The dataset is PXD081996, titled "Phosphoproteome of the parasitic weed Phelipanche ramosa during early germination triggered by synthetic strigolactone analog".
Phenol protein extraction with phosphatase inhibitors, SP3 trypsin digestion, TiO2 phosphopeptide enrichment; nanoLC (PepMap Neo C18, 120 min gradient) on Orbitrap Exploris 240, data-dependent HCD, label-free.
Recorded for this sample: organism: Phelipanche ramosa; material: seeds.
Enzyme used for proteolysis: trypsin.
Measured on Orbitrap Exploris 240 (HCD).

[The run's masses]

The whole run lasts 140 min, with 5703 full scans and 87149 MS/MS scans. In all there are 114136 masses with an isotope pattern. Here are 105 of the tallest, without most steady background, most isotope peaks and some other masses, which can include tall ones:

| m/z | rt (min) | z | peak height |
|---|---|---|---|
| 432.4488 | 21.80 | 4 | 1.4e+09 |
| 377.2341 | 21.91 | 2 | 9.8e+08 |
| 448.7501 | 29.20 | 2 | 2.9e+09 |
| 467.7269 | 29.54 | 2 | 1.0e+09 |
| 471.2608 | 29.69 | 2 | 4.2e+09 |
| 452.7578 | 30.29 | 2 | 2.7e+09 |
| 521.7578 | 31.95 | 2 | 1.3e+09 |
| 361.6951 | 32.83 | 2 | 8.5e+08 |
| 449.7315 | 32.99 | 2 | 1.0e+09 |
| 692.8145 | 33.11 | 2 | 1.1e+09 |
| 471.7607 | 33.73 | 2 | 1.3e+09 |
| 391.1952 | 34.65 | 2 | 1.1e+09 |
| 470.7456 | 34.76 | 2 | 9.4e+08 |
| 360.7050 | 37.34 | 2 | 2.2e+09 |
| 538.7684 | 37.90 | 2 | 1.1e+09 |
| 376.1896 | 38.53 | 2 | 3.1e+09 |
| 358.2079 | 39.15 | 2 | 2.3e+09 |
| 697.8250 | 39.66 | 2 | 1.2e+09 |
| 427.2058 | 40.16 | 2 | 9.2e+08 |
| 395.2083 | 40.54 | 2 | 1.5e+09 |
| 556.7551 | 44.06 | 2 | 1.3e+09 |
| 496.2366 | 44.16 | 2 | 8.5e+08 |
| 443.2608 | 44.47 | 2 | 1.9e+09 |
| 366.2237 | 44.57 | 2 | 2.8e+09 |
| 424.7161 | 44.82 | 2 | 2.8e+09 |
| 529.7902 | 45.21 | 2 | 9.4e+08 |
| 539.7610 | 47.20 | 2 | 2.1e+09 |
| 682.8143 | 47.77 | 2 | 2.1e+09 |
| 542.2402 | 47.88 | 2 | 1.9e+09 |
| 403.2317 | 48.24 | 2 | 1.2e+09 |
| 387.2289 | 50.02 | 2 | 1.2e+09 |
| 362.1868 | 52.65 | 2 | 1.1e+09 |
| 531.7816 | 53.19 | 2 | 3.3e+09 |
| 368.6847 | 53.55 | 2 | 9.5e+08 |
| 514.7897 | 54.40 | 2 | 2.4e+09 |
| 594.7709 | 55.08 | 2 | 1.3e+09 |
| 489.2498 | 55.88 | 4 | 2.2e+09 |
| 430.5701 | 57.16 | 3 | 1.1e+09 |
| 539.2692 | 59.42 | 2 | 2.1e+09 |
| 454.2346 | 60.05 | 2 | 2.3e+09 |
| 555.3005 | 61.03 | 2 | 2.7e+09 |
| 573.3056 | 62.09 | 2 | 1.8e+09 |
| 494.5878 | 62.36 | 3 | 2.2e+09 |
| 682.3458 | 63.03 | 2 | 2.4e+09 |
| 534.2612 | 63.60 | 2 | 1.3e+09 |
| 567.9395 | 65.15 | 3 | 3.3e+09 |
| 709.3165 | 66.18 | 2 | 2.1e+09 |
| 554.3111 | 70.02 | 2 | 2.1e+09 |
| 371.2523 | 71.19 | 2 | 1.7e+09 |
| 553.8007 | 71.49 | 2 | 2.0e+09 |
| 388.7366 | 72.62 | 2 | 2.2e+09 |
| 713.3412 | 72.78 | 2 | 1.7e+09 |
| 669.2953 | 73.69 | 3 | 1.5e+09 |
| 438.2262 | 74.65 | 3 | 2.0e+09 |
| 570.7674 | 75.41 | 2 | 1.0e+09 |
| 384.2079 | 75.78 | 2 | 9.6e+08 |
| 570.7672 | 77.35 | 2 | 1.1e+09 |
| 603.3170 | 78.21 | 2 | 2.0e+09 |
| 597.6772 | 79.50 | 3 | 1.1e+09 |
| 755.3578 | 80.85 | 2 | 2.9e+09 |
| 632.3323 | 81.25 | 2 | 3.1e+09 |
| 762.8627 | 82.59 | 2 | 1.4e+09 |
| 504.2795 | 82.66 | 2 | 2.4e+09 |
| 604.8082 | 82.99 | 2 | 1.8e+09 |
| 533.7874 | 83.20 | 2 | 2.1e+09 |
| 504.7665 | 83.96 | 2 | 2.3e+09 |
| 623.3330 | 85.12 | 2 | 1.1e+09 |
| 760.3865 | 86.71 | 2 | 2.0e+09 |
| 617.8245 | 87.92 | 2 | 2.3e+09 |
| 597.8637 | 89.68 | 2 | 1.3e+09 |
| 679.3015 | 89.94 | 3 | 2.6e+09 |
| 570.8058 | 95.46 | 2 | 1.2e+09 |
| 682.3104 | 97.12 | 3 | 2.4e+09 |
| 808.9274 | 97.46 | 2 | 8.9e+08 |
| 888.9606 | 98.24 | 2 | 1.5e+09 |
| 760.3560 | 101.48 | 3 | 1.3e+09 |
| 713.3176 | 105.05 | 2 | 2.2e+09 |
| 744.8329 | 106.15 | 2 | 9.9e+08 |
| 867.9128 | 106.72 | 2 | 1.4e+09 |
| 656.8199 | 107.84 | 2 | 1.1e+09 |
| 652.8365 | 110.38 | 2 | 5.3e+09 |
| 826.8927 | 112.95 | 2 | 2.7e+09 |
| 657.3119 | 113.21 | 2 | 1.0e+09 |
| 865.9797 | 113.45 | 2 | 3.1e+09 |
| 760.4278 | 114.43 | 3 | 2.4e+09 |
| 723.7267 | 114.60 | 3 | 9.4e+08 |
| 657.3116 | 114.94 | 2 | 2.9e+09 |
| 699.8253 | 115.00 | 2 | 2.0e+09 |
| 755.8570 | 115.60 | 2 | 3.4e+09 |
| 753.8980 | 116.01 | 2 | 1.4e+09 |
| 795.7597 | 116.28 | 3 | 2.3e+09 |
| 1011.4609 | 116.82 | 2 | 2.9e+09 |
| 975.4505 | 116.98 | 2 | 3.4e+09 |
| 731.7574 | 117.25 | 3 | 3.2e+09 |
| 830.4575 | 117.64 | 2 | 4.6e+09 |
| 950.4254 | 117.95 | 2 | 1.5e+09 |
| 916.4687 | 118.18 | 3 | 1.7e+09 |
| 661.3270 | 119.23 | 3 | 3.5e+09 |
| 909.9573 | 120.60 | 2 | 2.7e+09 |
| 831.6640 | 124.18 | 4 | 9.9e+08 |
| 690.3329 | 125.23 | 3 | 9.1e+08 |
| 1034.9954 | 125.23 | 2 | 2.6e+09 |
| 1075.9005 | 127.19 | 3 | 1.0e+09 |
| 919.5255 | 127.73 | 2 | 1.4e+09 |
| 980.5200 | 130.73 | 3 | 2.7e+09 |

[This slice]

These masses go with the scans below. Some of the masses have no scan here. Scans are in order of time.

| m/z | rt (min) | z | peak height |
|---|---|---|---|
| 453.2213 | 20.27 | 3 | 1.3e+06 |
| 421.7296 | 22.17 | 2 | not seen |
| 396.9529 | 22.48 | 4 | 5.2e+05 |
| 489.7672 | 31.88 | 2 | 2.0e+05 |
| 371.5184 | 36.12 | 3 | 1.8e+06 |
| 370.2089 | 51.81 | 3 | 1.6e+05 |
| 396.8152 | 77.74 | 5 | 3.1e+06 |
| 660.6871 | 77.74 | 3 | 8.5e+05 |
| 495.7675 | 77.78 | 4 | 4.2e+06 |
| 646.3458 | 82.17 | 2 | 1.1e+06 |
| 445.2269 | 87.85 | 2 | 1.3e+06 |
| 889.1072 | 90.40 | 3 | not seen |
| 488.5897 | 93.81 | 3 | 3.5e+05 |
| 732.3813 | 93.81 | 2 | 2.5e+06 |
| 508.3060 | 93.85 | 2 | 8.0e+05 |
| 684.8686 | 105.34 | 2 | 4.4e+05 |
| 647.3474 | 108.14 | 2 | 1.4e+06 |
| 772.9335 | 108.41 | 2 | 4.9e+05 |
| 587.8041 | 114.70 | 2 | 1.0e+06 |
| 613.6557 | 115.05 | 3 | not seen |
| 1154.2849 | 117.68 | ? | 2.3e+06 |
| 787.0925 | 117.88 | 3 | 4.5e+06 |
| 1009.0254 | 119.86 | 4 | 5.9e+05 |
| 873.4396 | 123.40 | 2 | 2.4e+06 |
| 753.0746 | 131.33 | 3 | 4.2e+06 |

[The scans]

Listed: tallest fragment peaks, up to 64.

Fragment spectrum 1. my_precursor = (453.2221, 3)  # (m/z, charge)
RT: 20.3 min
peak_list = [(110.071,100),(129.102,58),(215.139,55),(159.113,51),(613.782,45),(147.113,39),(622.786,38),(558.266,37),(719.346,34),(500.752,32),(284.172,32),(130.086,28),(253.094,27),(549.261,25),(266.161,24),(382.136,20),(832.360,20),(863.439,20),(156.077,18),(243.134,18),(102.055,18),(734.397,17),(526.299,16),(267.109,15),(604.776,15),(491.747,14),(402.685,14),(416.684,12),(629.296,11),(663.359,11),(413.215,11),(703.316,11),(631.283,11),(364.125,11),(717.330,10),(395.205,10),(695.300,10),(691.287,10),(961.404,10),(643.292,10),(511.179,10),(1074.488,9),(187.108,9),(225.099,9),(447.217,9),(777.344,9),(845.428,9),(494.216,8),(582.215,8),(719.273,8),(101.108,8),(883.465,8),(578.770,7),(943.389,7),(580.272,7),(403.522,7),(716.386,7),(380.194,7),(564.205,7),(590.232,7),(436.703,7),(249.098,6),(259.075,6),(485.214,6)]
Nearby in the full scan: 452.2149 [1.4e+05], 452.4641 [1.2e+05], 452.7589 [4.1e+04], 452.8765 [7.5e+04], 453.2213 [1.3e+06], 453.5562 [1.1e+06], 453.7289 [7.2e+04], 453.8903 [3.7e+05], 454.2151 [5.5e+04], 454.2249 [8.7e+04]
Marked peaks: none
Peptide candidates: no confident match

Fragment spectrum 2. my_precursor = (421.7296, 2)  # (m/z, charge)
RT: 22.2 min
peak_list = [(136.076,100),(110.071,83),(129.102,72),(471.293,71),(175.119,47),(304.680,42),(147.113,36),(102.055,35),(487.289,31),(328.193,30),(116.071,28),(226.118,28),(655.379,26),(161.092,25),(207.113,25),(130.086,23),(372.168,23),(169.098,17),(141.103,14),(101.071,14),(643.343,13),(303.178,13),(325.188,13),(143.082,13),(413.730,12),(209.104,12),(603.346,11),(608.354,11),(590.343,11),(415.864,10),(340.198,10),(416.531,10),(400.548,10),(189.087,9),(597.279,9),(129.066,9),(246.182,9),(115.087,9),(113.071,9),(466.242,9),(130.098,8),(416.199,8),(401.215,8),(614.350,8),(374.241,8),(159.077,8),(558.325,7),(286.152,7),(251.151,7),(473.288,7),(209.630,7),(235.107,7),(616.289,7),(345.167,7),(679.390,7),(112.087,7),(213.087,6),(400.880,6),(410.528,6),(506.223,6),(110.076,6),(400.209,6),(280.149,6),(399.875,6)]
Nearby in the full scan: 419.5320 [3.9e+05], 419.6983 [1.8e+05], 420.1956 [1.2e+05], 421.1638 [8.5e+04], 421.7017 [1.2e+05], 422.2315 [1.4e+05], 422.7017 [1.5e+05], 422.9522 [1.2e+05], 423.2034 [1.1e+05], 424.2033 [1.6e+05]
Marked peaks: y1 +K (147.113); y2 +V (246.182); y3 +Q (374.241); y4 +P (471.293); y5 +H (608.354); y5^2 (304.680); y6 +A (679.390); y6^2 (340.198); b2 +YA (235.107); b3 +H (372.168); b5 +PQ (597.279); y1-H2O (129.102); y1-NH3 (130.086); a2 (207.113); int AH (209.104); int PQ (226.118); int PQV (325.188); imm. Q (101.071); imm. H (110.071); imm. Y (136.076)
Peptide candidates:
1) YAHPQVK | 0.99

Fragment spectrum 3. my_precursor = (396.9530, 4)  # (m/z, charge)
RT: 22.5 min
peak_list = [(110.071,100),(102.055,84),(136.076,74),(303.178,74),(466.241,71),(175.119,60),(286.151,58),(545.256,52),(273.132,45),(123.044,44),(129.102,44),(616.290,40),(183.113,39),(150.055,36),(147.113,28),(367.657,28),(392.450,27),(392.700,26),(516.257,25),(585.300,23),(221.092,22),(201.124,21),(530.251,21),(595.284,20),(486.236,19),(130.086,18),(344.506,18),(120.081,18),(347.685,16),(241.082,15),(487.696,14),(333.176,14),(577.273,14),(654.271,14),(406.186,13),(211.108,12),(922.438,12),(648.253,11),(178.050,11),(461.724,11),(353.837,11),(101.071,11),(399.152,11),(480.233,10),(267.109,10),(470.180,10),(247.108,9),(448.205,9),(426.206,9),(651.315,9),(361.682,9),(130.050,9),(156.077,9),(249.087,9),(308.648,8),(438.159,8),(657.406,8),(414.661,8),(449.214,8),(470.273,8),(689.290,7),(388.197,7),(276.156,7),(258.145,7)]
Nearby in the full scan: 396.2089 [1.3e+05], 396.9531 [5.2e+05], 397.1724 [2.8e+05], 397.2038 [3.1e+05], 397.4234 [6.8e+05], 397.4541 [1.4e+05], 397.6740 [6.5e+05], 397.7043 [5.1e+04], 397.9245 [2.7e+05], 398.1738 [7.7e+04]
Marked peaks: none
Peptide candidates: no confident match

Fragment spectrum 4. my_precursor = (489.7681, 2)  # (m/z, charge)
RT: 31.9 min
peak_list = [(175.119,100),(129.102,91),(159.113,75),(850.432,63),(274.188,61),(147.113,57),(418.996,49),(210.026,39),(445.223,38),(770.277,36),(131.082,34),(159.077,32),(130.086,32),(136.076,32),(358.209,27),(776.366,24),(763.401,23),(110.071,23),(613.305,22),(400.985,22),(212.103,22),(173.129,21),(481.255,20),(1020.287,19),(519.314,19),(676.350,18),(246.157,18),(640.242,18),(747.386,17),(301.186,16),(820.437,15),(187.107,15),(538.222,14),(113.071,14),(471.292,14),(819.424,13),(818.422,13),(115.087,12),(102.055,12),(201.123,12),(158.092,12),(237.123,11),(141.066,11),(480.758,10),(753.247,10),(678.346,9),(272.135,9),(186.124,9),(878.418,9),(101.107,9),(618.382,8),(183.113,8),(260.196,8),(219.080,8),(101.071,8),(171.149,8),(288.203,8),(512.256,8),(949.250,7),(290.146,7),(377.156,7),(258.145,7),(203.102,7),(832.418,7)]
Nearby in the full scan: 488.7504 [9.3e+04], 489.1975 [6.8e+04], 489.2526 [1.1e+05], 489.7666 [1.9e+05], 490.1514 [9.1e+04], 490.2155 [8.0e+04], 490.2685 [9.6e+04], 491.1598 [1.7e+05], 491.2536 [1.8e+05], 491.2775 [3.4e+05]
Marked peaks: y1 +K (147.113); y3 +PG (301.186); y4 +G (358.209); y5 +L (471.292); y7 +YE (763.401); y8 +S (850.432); b6 (678.346); b8 +PG (832.418); y1-H2O (129.102); y1-NH3 (130.086); y2-H2O (186.124); y2-NH3 (187.107); a1 (101.107); prec-H2O^2 (480.758); prec-NH3^2 (481.255); int GPG (212.103); imm. E (102.055); imm. Y (136.076)
Peptide candidates:
1) KSYELGPGK | 0.95

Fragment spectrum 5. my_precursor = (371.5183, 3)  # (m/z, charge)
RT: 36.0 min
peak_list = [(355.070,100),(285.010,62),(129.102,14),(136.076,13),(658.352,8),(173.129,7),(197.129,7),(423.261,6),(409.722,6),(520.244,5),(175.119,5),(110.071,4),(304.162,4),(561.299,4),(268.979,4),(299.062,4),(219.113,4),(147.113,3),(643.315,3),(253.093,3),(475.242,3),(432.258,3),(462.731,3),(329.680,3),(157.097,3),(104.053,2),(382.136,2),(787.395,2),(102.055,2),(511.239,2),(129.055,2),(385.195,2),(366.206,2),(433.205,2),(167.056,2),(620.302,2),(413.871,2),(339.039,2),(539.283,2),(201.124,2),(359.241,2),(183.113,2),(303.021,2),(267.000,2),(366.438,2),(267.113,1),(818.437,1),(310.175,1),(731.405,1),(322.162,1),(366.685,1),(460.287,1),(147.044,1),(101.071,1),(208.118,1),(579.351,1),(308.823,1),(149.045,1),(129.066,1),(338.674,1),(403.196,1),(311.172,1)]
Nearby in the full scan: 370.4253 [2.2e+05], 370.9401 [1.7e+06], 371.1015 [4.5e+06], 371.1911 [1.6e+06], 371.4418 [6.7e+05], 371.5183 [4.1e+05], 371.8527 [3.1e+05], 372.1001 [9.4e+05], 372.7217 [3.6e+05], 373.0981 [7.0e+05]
Marked peaks: none
Peptide candidates: unassigned

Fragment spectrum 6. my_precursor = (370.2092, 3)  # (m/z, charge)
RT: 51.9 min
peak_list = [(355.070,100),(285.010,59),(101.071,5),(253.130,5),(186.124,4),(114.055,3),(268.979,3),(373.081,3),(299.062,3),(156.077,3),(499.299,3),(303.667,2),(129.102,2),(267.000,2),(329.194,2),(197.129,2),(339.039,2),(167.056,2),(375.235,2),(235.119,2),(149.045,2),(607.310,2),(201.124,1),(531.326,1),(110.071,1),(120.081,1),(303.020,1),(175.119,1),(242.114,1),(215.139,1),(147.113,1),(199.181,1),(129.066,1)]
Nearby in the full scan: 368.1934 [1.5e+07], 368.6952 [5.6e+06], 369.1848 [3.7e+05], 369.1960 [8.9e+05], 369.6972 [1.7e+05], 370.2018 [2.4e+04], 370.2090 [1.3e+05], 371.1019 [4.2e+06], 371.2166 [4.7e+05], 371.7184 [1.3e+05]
Marked peaks: y1 +R (175.119); a2 (201.124); imm. H (110.071)
Peptide candidates:
1) VEVEAIGHVR | 0.50

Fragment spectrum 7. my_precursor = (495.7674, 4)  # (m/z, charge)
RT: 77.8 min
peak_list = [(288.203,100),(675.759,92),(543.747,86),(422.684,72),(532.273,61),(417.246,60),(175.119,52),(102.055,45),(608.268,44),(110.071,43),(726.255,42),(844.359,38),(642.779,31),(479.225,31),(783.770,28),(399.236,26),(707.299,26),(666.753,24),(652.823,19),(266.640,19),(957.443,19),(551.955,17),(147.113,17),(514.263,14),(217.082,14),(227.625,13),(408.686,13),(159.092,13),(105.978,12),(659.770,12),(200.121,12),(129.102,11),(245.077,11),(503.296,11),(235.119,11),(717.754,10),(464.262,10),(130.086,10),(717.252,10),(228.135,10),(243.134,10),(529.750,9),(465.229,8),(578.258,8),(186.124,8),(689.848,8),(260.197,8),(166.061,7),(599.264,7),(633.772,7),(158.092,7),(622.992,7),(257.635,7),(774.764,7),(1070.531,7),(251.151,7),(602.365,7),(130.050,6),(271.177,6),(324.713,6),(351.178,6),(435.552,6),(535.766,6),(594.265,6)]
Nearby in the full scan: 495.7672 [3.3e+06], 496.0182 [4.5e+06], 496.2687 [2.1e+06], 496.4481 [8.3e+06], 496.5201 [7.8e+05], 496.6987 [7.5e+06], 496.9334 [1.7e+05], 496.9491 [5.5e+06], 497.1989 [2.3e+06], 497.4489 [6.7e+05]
Marked peaks: y1 +K (147.113); y2 +L (260.197); y4 +GW (503.296); y5 +V (602.365); y9 (1070.531); y9^2 (535.766); y11^2 +PH (652.823); y11^3 (435.552); y14^3 +HLV (551.955); y16^3 +NV (622.992); b2 +LN (228.135); b4 +VH (464.262); b12^2 (689.848); y1-H2O (129.102); y1-NH3 (130.086); imm. H (110.071); imm. W (159.092)
Peptide candidates:
1) LNVHLVPHTHDDVGWLK | 0.90

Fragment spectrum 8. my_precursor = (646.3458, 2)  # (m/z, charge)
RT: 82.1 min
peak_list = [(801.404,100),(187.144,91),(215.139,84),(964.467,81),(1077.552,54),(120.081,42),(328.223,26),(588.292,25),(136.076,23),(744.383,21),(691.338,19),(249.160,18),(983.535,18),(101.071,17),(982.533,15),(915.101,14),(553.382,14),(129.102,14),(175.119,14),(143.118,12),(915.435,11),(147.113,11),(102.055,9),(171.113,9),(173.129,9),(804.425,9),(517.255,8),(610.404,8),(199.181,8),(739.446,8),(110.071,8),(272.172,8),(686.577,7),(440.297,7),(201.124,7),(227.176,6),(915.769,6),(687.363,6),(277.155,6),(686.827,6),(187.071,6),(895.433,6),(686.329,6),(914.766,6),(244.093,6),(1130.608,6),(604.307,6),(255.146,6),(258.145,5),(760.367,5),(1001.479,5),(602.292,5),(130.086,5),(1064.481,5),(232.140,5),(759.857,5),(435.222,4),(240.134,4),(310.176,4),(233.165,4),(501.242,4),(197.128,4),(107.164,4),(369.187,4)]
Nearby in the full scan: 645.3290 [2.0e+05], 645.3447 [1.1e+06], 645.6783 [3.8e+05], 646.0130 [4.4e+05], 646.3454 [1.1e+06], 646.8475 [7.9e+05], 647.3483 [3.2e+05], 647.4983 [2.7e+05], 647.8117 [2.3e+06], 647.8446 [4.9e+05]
Marked peaks: y1 +R (175.119); y2 +P (272.172); y4 +MN (517.255); y5 +A (588.292); y6 +V (687.363); y7 +G (744.383); y8 +G (801.404); y9 +Y (964.467); y10 +L (1077.552); b2 +TL (215.139); b3 +L (328.223); y2-NH3 (255.146); y3-NH3 (369.187); b2-H2O (197.128); a2 (187.144); int VA-CO (143.118); int VA (171.113); int LL-CO (199.181); int LL (227.176); int LY-CO (249.160); int LY (277.155); imm. Y (136.076)
Peptide candidates:
1) TLLYGGVAMNPR | 0.50
2) TLIYGGVAMNPR | 0.50

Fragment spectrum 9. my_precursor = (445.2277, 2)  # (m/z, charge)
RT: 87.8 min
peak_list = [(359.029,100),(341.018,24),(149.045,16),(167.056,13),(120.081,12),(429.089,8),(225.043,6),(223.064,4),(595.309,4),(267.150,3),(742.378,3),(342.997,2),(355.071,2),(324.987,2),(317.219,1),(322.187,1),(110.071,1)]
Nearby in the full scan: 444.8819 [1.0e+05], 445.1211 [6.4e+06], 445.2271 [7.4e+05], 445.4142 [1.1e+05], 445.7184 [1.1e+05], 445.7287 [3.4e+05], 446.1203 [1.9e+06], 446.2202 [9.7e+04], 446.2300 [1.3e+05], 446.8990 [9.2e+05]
Marked peaks: y3 +GLK (317.219); y5 +YD (595.309); y6 +F (742.378); a2 (267.150); imm. F (120.081)
Peptide candidates:
1) FFYDGLK | 0.90

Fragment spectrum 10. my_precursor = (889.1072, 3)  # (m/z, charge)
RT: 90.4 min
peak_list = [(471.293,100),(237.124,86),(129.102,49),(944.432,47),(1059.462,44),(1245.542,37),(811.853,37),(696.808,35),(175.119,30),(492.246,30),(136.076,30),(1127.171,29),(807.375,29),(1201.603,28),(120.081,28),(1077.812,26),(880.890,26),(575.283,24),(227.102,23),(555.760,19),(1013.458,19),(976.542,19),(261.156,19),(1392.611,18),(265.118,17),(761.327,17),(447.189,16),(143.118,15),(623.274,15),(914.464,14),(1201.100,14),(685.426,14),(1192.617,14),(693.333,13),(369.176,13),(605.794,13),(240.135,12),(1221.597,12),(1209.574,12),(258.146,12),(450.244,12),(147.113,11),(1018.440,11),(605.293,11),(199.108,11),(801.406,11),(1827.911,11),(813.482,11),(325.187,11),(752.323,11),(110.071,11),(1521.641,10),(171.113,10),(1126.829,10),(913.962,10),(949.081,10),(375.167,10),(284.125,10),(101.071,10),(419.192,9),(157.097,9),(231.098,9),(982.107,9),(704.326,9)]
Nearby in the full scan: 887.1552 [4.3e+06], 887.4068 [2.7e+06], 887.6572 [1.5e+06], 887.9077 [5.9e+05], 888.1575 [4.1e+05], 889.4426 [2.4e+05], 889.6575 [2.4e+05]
Marked peaks: y1 +K (147.113); y2 +N (261.156); y4 +PL (471.293); y6 +TI (685.426); y7 +Q (813.482); y8 +Y (976.542); y10 +SE (1192.617); y16^2 (913.962); y21^2 (1201.100); b2 +TY (265.118); y1-H2O (129.102); b11-H2O (1245.542); b11-H2O^2 (623.274); a2 (237.124); int PEG (284.125); int PLN (325.187); int YPEG (447.189); int PEGYK (575.283); imm. Q (101.071); imm. Y (136.076); y16^2 isotope (914.464); y21^2 isotope (1201.603)
Peptide candidates:
1) TYPEGYKPPDDPISEYQTIPLNK | 0.90

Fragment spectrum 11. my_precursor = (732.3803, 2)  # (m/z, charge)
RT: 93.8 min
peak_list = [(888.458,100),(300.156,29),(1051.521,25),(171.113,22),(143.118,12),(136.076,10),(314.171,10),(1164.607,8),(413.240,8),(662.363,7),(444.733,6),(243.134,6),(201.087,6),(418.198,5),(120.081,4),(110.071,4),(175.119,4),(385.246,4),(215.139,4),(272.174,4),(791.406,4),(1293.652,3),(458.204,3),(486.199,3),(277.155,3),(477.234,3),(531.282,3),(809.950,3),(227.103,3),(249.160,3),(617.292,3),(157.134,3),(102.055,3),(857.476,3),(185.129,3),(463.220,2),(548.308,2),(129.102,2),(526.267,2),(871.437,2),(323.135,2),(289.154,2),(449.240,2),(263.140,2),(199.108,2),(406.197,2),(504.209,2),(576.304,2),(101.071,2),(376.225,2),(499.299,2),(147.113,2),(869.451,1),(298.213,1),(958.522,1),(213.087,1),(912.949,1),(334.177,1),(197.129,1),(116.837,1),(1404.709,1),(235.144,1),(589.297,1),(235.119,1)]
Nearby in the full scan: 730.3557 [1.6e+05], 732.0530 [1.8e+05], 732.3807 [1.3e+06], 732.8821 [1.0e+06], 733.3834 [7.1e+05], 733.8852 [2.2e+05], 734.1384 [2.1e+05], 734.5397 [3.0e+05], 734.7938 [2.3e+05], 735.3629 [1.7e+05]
Marked peaks: y1 +R (175.119); y2 +P (272.174); y4 +NI (499.299); y5 +Y (662.363); y6 +E (791.406); y7 +P (888.458); y7^2 (444.733); y8 +Y (1051.521); y8^2 (526.267); y9 +L (1164.607); y10 +E (1293.652); b2 +VA (171.113); b3 +E (300.156); b4 +L (413.240); b5 +Y (576.304); y7-NH3 (871.437); a2 (143.118); a4 (385.246); a5 (548.308); int PE-CO (199.108); int AE (201.087); int EL-CO (215.139); int PE (227.103); int EL (243.134); int LY-CO (249.160); int LY (277.155); int AEL (314.171); int ELY (406.197); int AELY (477.234); int PEYN (504.209); int PEYNI (617.292); imm. E (102.055); imm. Y (136.076)
Peptide candidates:
1) VAELYPEYNIPR | 0.99

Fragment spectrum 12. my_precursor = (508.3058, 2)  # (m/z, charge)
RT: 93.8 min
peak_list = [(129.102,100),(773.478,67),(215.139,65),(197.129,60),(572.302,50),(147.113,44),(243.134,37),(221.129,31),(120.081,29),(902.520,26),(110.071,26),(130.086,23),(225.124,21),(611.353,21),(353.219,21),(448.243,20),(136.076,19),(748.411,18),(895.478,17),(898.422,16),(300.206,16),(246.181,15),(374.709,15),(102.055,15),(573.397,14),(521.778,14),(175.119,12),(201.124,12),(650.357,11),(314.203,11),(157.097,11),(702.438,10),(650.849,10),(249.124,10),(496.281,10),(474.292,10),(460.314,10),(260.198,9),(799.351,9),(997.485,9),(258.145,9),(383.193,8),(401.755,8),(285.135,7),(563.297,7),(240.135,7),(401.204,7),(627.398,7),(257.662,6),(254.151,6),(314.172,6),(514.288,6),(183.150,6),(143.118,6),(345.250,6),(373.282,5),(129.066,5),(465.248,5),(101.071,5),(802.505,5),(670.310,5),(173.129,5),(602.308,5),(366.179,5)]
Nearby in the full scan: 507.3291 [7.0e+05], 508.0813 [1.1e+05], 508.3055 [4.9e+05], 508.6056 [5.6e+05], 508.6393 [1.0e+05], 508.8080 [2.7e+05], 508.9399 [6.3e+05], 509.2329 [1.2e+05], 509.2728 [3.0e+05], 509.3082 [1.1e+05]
Marked peaks: y1 +K (147.113); y2 +L (260.198); y3 +L (373.282); y4 +S (460.314); y5 +L (573.397); y6 +E (702.438); y7 +A (773.478); y8 +E (902.520); b2 +IE (243.134); b3 +A (314.172); y1-H2O (129.102); y1-NH3 (130.086); b2-H2O (225.124); a2 (215.139); int AELS (401.204); imm. E (102.055)
Peptide candidates:
1) IEAELSLLK | 0.50
2) LEAELSLLK | 0.50

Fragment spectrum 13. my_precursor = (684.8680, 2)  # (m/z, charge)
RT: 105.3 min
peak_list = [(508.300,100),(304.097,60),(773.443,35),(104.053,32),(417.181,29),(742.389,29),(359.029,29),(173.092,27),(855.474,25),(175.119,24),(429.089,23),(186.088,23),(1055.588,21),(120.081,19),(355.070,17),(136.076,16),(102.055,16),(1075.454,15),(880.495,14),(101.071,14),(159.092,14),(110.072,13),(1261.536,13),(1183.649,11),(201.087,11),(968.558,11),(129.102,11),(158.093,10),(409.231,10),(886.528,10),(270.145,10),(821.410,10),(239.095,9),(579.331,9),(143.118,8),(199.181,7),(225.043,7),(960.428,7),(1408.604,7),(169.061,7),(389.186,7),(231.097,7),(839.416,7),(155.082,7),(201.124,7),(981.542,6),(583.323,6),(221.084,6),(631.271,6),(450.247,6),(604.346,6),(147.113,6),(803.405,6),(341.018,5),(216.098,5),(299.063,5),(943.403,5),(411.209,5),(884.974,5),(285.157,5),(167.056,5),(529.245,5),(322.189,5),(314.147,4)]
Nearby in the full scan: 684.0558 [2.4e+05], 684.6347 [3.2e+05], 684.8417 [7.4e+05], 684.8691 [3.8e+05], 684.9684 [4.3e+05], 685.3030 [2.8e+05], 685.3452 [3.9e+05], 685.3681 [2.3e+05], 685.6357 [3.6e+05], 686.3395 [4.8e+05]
Marked peaks: y1 +R (175.119); y5 (579.331); y6 +Y (742.389); y7 +I (855.474); y8 +L (968.558); y9 +S (1055.588); y10 +Q (1183.649); b2 +GQ (186.088); b3 +Q (314.147); y10-H2O^2 (583.323); b2-NH3 (169.061); a2 (158.093); imm. Q (101.071); imm. F (120.081); imm. Y (136.076)
Peptide candidates:
1) GQQSLIYSFVAR | 0.99

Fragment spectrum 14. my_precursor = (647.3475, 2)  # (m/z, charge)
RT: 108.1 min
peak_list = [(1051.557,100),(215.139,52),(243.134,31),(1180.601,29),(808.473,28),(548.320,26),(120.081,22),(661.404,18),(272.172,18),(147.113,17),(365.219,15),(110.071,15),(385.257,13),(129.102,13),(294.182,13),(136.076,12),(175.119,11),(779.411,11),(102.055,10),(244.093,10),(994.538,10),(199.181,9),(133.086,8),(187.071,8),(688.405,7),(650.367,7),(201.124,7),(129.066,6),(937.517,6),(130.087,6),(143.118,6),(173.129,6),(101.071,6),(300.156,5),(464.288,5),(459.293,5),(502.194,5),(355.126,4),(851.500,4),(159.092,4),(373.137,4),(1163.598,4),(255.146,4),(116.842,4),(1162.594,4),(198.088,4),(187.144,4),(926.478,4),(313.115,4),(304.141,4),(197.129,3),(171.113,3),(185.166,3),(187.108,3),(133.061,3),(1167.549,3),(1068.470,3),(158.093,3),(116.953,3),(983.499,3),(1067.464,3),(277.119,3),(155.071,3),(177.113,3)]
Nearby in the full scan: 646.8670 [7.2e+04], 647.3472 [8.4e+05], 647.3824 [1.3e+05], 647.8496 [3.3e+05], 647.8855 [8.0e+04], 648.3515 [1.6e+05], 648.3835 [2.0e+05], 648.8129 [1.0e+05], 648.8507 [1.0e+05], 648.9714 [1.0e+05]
Marked peaks: y1 +R (175.119); y2 +P (272.172); y3 +L (385.257); y4 +Y (548.320); y5 +L (661.404); y6 +F (808.473); y7 +E (937.517); y8 +G (994.538); y9 +G (1051.557); y10 +E (1180.601); b2 +IE (243.134); b3 +G (300.156); y1-NH3 (158.093); y2-NH3 (255.146); y10-H2O (1162.594); a2 (215.139); int EG (187.071); int EGG (244.093); int EF (277.119); int EGGE (373.137); imm. E (102.055); imm. F (120.081); imm. Y (136.076); y10-H2O isotope (1163.598)
Peptide candidates:
1) IEGGEFLYLPR | 0.99

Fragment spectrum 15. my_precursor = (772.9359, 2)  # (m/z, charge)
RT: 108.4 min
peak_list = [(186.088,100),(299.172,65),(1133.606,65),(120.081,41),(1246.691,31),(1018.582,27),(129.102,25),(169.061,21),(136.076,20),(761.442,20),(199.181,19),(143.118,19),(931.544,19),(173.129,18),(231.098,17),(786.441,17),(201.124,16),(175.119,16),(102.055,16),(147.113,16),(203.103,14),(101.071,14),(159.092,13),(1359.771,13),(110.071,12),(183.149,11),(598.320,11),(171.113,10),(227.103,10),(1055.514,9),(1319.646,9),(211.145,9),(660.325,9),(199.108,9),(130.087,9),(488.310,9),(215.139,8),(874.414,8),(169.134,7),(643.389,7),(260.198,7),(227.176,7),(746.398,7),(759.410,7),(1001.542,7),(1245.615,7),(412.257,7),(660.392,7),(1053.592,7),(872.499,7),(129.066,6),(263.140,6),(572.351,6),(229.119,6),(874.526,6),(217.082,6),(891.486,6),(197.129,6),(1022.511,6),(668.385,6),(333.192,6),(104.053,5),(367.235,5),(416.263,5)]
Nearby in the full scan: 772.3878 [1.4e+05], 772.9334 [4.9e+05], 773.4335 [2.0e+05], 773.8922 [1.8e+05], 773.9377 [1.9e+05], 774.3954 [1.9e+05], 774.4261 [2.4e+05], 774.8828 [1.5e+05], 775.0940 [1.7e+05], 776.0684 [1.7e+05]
Marked peaks: none
Peptide candidates: none found

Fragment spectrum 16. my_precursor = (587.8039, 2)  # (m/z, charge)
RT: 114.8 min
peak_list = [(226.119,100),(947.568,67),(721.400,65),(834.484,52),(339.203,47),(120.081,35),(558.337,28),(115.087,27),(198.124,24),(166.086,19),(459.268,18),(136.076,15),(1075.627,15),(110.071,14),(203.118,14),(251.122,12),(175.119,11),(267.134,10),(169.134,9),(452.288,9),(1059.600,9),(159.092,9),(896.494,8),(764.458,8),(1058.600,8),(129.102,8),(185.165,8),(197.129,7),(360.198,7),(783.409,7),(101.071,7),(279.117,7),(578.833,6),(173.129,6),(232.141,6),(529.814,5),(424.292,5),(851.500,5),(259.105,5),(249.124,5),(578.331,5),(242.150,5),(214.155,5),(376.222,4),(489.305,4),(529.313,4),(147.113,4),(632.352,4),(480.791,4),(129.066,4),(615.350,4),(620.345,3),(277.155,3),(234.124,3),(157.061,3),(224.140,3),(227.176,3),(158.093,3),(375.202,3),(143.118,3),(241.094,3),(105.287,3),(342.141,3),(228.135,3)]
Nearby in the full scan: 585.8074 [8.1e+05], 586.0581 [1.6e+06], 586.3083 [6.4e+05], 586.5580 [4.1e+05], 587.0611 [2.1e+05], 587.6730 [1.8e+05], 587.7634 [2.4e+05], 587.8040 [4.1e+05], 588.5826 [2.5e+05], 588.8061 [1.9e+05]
Marked peaks: y1 +K (147.113); y4 +TAG (376.222); y5 +L (489.305); y6 +M (620.345); y7 +Y (783.409); y8 +L (896.494); b2 +FM (279.117); y1-H2O (129.102); a2 (251.122); imm. F (120.081); imm. Y (136.076)
Peptide candidates:
1) FMLYMLTAGK | 0.90

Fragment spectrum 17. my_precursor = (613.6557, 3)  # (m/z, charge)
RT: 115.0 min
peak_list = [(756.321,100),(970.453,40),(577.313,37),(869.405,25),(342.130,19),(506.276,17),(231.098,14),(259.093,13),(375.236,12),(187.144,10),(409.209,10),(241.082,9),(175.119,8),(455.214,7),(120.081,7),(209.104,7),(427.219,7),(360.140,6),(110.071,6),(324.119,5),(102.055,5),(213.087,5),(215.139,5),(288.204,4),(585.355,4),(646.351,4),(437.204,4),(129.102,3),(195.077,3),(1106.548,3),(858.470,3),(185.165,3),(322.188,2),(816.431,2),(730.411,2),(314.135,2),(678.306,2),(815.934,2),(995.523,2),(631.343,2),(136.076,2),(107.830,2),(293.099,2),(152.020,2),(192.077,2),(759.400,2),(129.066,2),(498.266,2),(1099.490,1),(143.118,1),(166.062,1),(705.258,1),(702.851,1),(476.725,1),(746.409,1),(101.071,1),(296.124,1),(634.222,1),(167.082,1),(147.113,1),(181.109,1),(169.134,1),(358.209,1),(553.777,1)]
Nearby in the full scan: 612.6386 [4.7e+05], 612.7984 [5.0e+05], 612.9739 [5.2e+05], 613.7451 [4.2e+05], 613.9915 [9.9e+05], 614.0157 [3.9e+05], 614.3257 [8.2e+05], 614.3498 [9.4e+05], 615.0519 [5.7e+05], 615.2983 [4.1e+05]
Marked peaks: none
Peptide candidates: none found

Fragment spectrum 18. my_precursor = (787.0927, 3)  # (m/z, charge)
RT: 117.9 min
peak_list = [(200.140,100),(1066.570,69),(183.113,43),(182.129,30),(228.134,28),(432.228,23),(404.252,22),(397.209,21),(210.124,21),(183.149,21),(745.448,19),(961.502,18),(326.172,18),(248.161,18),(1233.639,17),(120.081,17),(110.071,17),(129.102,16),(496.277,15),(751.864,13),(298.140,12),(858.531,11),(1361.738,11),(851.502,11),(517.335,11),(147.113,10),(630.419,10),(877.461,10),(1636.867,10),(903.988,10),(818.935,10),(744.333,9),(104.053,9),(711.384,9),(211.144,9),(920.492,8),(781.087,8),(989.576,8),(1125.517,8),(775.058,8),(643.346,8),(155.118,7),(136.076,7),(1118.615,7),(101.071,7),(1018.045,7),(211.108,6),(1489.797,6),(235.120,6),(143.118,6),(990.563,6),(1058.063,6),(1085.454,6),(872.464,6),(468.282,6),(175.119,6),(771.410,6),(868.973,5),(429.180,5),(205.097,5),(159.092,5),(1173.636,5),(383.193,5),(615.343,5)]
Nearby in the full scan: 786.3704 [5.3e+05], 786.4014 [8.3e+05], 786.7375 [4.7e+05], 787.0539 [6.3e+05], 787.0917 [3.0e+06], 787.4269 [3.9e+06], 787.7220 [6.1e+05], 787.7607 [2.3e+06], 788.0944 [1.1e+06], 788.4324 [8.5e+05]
Marked peaks: y1 +K (147.113); y2 +T (248.161); y4 +GV (404.252); y5 +I (517.335); y6 +I (630.419); y7 +D (745.448); y8 +I (858.531); y9 +M (989.576); y10 +E (1118.615); y11 +D (1233.639); y12 +K (1361.738); y13 +Q (1489.797); y14 +F (1636.867); y14^2 (818.935); y18^2 (1018.045); y19^2 +P (1066.570); y19^3 (711.384); b2 +QV (228.134); y1-H2O (129.102); y19-NH3^2 (1058.063); b2-H2O (210.124); b2-NH3 (211.108); a1 (101.071); a2 (200.140); prec-H2O^3 (781.087); int PVDA (383.193); int PVDAI (496.277); int PVDAIF (643.346); imm. M (104.053); imm. F (120.081)
Peptide candidates:
1) QVPVDAIFQKDEMIDIIGVTK | 0.99

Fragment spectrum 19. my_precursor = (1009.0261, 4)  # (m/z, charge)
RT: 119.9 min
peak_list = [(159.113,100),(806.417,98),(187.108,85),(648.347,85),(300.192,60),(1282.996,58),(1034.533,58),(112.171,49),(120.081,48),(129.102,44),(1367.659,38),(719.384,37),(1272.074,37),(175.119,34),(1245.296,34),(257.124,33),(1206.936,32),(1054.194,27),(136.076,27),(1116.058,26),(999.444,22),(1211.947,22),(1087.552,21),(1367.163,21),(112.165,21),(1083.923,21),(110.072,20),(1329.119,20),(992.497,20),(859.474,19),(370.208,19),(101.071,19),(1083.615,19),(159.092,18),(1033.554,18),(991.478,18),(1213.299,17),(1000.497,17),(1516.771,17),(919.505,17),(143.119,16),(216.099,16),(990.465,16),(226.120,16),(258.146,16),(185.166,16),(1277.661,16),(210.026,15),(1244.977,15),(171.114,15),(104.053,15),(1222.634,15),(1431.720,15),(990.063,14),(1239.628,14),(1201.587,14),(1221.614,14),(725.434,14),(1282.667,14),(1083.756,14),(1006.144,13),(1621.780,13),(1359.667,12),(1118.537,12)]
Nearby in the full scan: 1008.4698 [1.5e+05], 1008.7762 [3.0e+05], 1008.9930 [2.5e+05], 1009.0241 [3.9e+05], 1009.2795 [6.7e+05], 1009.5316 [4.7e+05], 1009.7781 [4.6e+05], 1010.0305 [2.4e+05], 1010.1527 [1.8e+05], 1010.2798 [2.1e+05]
Marked peaks: y1 +R (175.119); y5 (648.347); y6 +A (719.384); y7 +S (806.417); y8 +L (919.505); y9 +N (1033.554); y11 +GM (1221.614); y25^2 (1367.163); y34^3 (1211.947); y35^3 +V (1244.977); y36^3 +L (1282.667); b2 +SV (187.108); b3 +L (300.192); a2 (159.113); int GI-CO (143.119); int GI (171.114); int PQ (226.120); imm. Q (101.071); imm. M (104.053); imm. H (110.072); imm. F (120.081); imm. Y (136.076); y36^3 isotope (1282.996); y25^2 isotope (1367.659)
Peptide candidates:
1) SVLVDFLVGAGIKPTSIVSYNHLGNNDGMNLSAPQTFR with an M+1 precursor | 0.80

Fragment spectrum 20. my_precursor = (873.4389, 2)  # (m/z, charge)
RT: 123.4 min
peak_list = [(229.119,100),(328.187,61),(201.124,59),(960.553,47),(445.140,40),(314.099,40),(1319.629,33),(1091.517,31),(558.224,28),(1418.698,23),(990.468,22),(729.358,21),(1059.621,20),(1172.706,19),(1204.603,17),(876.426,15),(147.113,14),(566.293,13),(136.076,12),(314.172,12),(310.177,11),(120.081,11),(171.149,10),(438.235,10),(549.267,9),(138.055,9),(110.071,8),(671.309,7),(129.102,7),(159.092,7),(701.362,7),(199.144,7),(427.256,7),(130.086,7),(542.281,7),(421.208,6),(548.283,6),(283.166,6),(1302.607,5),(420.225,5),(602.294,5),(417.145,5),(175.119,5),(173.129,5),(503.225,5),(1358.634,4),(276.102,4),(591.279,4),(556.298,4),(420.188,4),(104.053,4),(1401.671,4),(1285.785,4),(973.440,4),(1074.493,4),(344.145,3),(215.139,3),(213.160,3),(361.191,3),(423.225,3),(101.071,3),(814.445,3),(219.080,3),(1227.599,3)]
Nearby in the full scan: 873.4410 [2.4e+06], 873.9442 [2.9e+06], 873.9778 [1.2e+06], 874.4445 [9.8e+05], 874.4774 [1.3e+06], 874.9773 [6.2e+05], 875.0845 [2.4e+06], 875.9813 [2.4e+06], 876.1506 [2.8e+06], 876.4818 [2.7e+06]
Marked peaks: y1 +K (147.113); y2 +Y (310.177); y3 +Q (438.235); y4 +Q (566.293); y5 +Y (729.358); y6 +F (876.426); y7 +N (990.468); y8 +T (1091.517); y9 +L (1204.603); y10 +D (1319.629); y11 +V (1418.698); b2 +DL (229.119); b3 +V (328.187); b4 +V (427.256); b5 +D (542.281); y1-H2O (129.102); y1-NH3 (130.086); y3-H2O (420.225); y3-NH3 (421.208); y4-H2O (548.283); y4-NH3 (549.267); y7-NH3 (973.440); y8-NH3 (1074.493); y10-NH3 (1302.607); y11-NH3 (1401.671); a2 (201.124); int VV-CO (171.149); int VV (199.144); int LV (213.160); int LT (215.139); int VVD (314.172); int YQQ (420.188); imm. Q (101.071); imm. F (120.081); imm. Y (136.076)
Peptide candidates:
1) DLVVDLTNFYQQYK | 0.99

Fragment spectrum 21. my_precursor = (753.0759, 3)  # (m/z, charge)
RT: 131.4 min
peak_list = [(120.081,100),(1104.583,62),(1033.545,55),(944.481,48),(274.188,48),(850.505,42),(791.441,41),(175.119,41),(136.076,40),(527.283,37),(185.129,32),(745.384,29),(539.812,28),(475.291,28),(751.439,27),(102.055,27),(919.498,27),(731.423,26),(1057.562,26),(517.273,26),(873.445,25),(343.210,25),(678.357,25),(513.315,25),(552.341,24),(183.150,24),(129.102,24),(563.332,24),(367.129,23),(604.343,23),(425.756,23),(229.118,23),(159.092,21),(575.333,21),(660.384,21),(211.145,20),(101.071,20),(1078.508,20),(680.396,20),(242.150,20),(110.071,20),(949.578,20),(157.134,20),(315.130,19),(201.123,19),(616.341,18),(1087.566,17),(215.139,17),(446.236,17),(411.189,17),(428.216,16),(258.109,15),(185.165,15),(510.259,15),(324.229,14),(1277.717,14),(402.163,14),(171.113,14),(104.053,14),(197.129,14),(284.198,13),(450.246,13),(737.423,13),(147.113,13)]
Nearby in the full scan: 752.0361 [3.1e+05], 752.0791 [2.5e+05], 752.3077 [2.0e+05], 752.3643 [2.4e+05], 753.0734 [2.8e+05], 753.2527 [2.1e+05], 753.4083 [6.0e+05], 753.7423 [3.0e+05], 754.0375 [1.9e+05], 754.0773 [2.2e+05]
Marked peaks: none
Peptide candidates: no reliable match

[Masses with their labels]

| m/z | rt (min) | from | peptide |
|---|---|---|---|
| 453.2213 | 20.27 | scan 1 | unlabelled |
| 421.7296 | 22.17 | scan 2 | YAHPQVK |
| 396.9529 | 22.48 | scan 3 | unlabelled |
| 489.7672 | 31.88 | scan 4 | KSYELGPGK |
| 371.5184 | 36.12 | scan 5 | unlabelled |
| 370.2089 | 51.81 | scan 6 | VEVEAIGHVR (only a guess) |
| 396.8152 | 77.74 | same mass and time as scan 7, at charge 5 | LNVHLVPHTHDDVGWLK |
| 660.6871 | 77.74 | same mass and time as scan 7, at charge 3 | LNVHLVPHTHDDVGWLK |
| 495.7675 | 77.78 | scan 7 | LNVHLVPHTHDDVGWLK |
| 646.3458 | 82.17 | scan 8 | TLLYGGVAMNPR (I or L uncertain) |
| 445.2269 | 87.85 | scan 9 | FFYDGLK |
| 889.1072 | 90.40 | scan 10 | TYPEGYKPPDDPISEYQTIPLNK |
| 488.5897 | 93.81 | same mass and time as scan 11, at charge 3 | VAELYPEYNIPR |
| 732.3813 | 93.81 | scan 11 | VAELYPEYNIPR |
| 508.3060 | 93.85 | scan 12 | IEAELSLLK (I or L uncertain) |
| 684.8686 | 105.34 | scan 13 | GQQSLIYSFVAR |
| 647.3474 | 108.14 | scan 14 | IEGGEFLYLPR |
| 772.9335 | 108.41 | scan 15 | unlabelled |
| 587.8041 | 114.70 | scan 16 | FMLYMLTAGK |
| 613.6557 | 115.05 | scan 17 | unlabelled |
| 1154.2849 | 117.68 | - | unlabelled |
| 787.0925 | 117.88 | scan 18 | QVPVDAIFQKDEMIDIIGVTK |
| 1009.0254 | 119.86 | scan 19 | SVLVDFLVGAGIKPTSIVSYNHLGNNDGMNLSAPQTFR with an M+1 precursor (uncertain) |
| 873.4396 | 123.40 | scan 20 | DLVVDLTNFYQQYK |
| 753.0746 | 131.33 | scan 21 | unlabelled |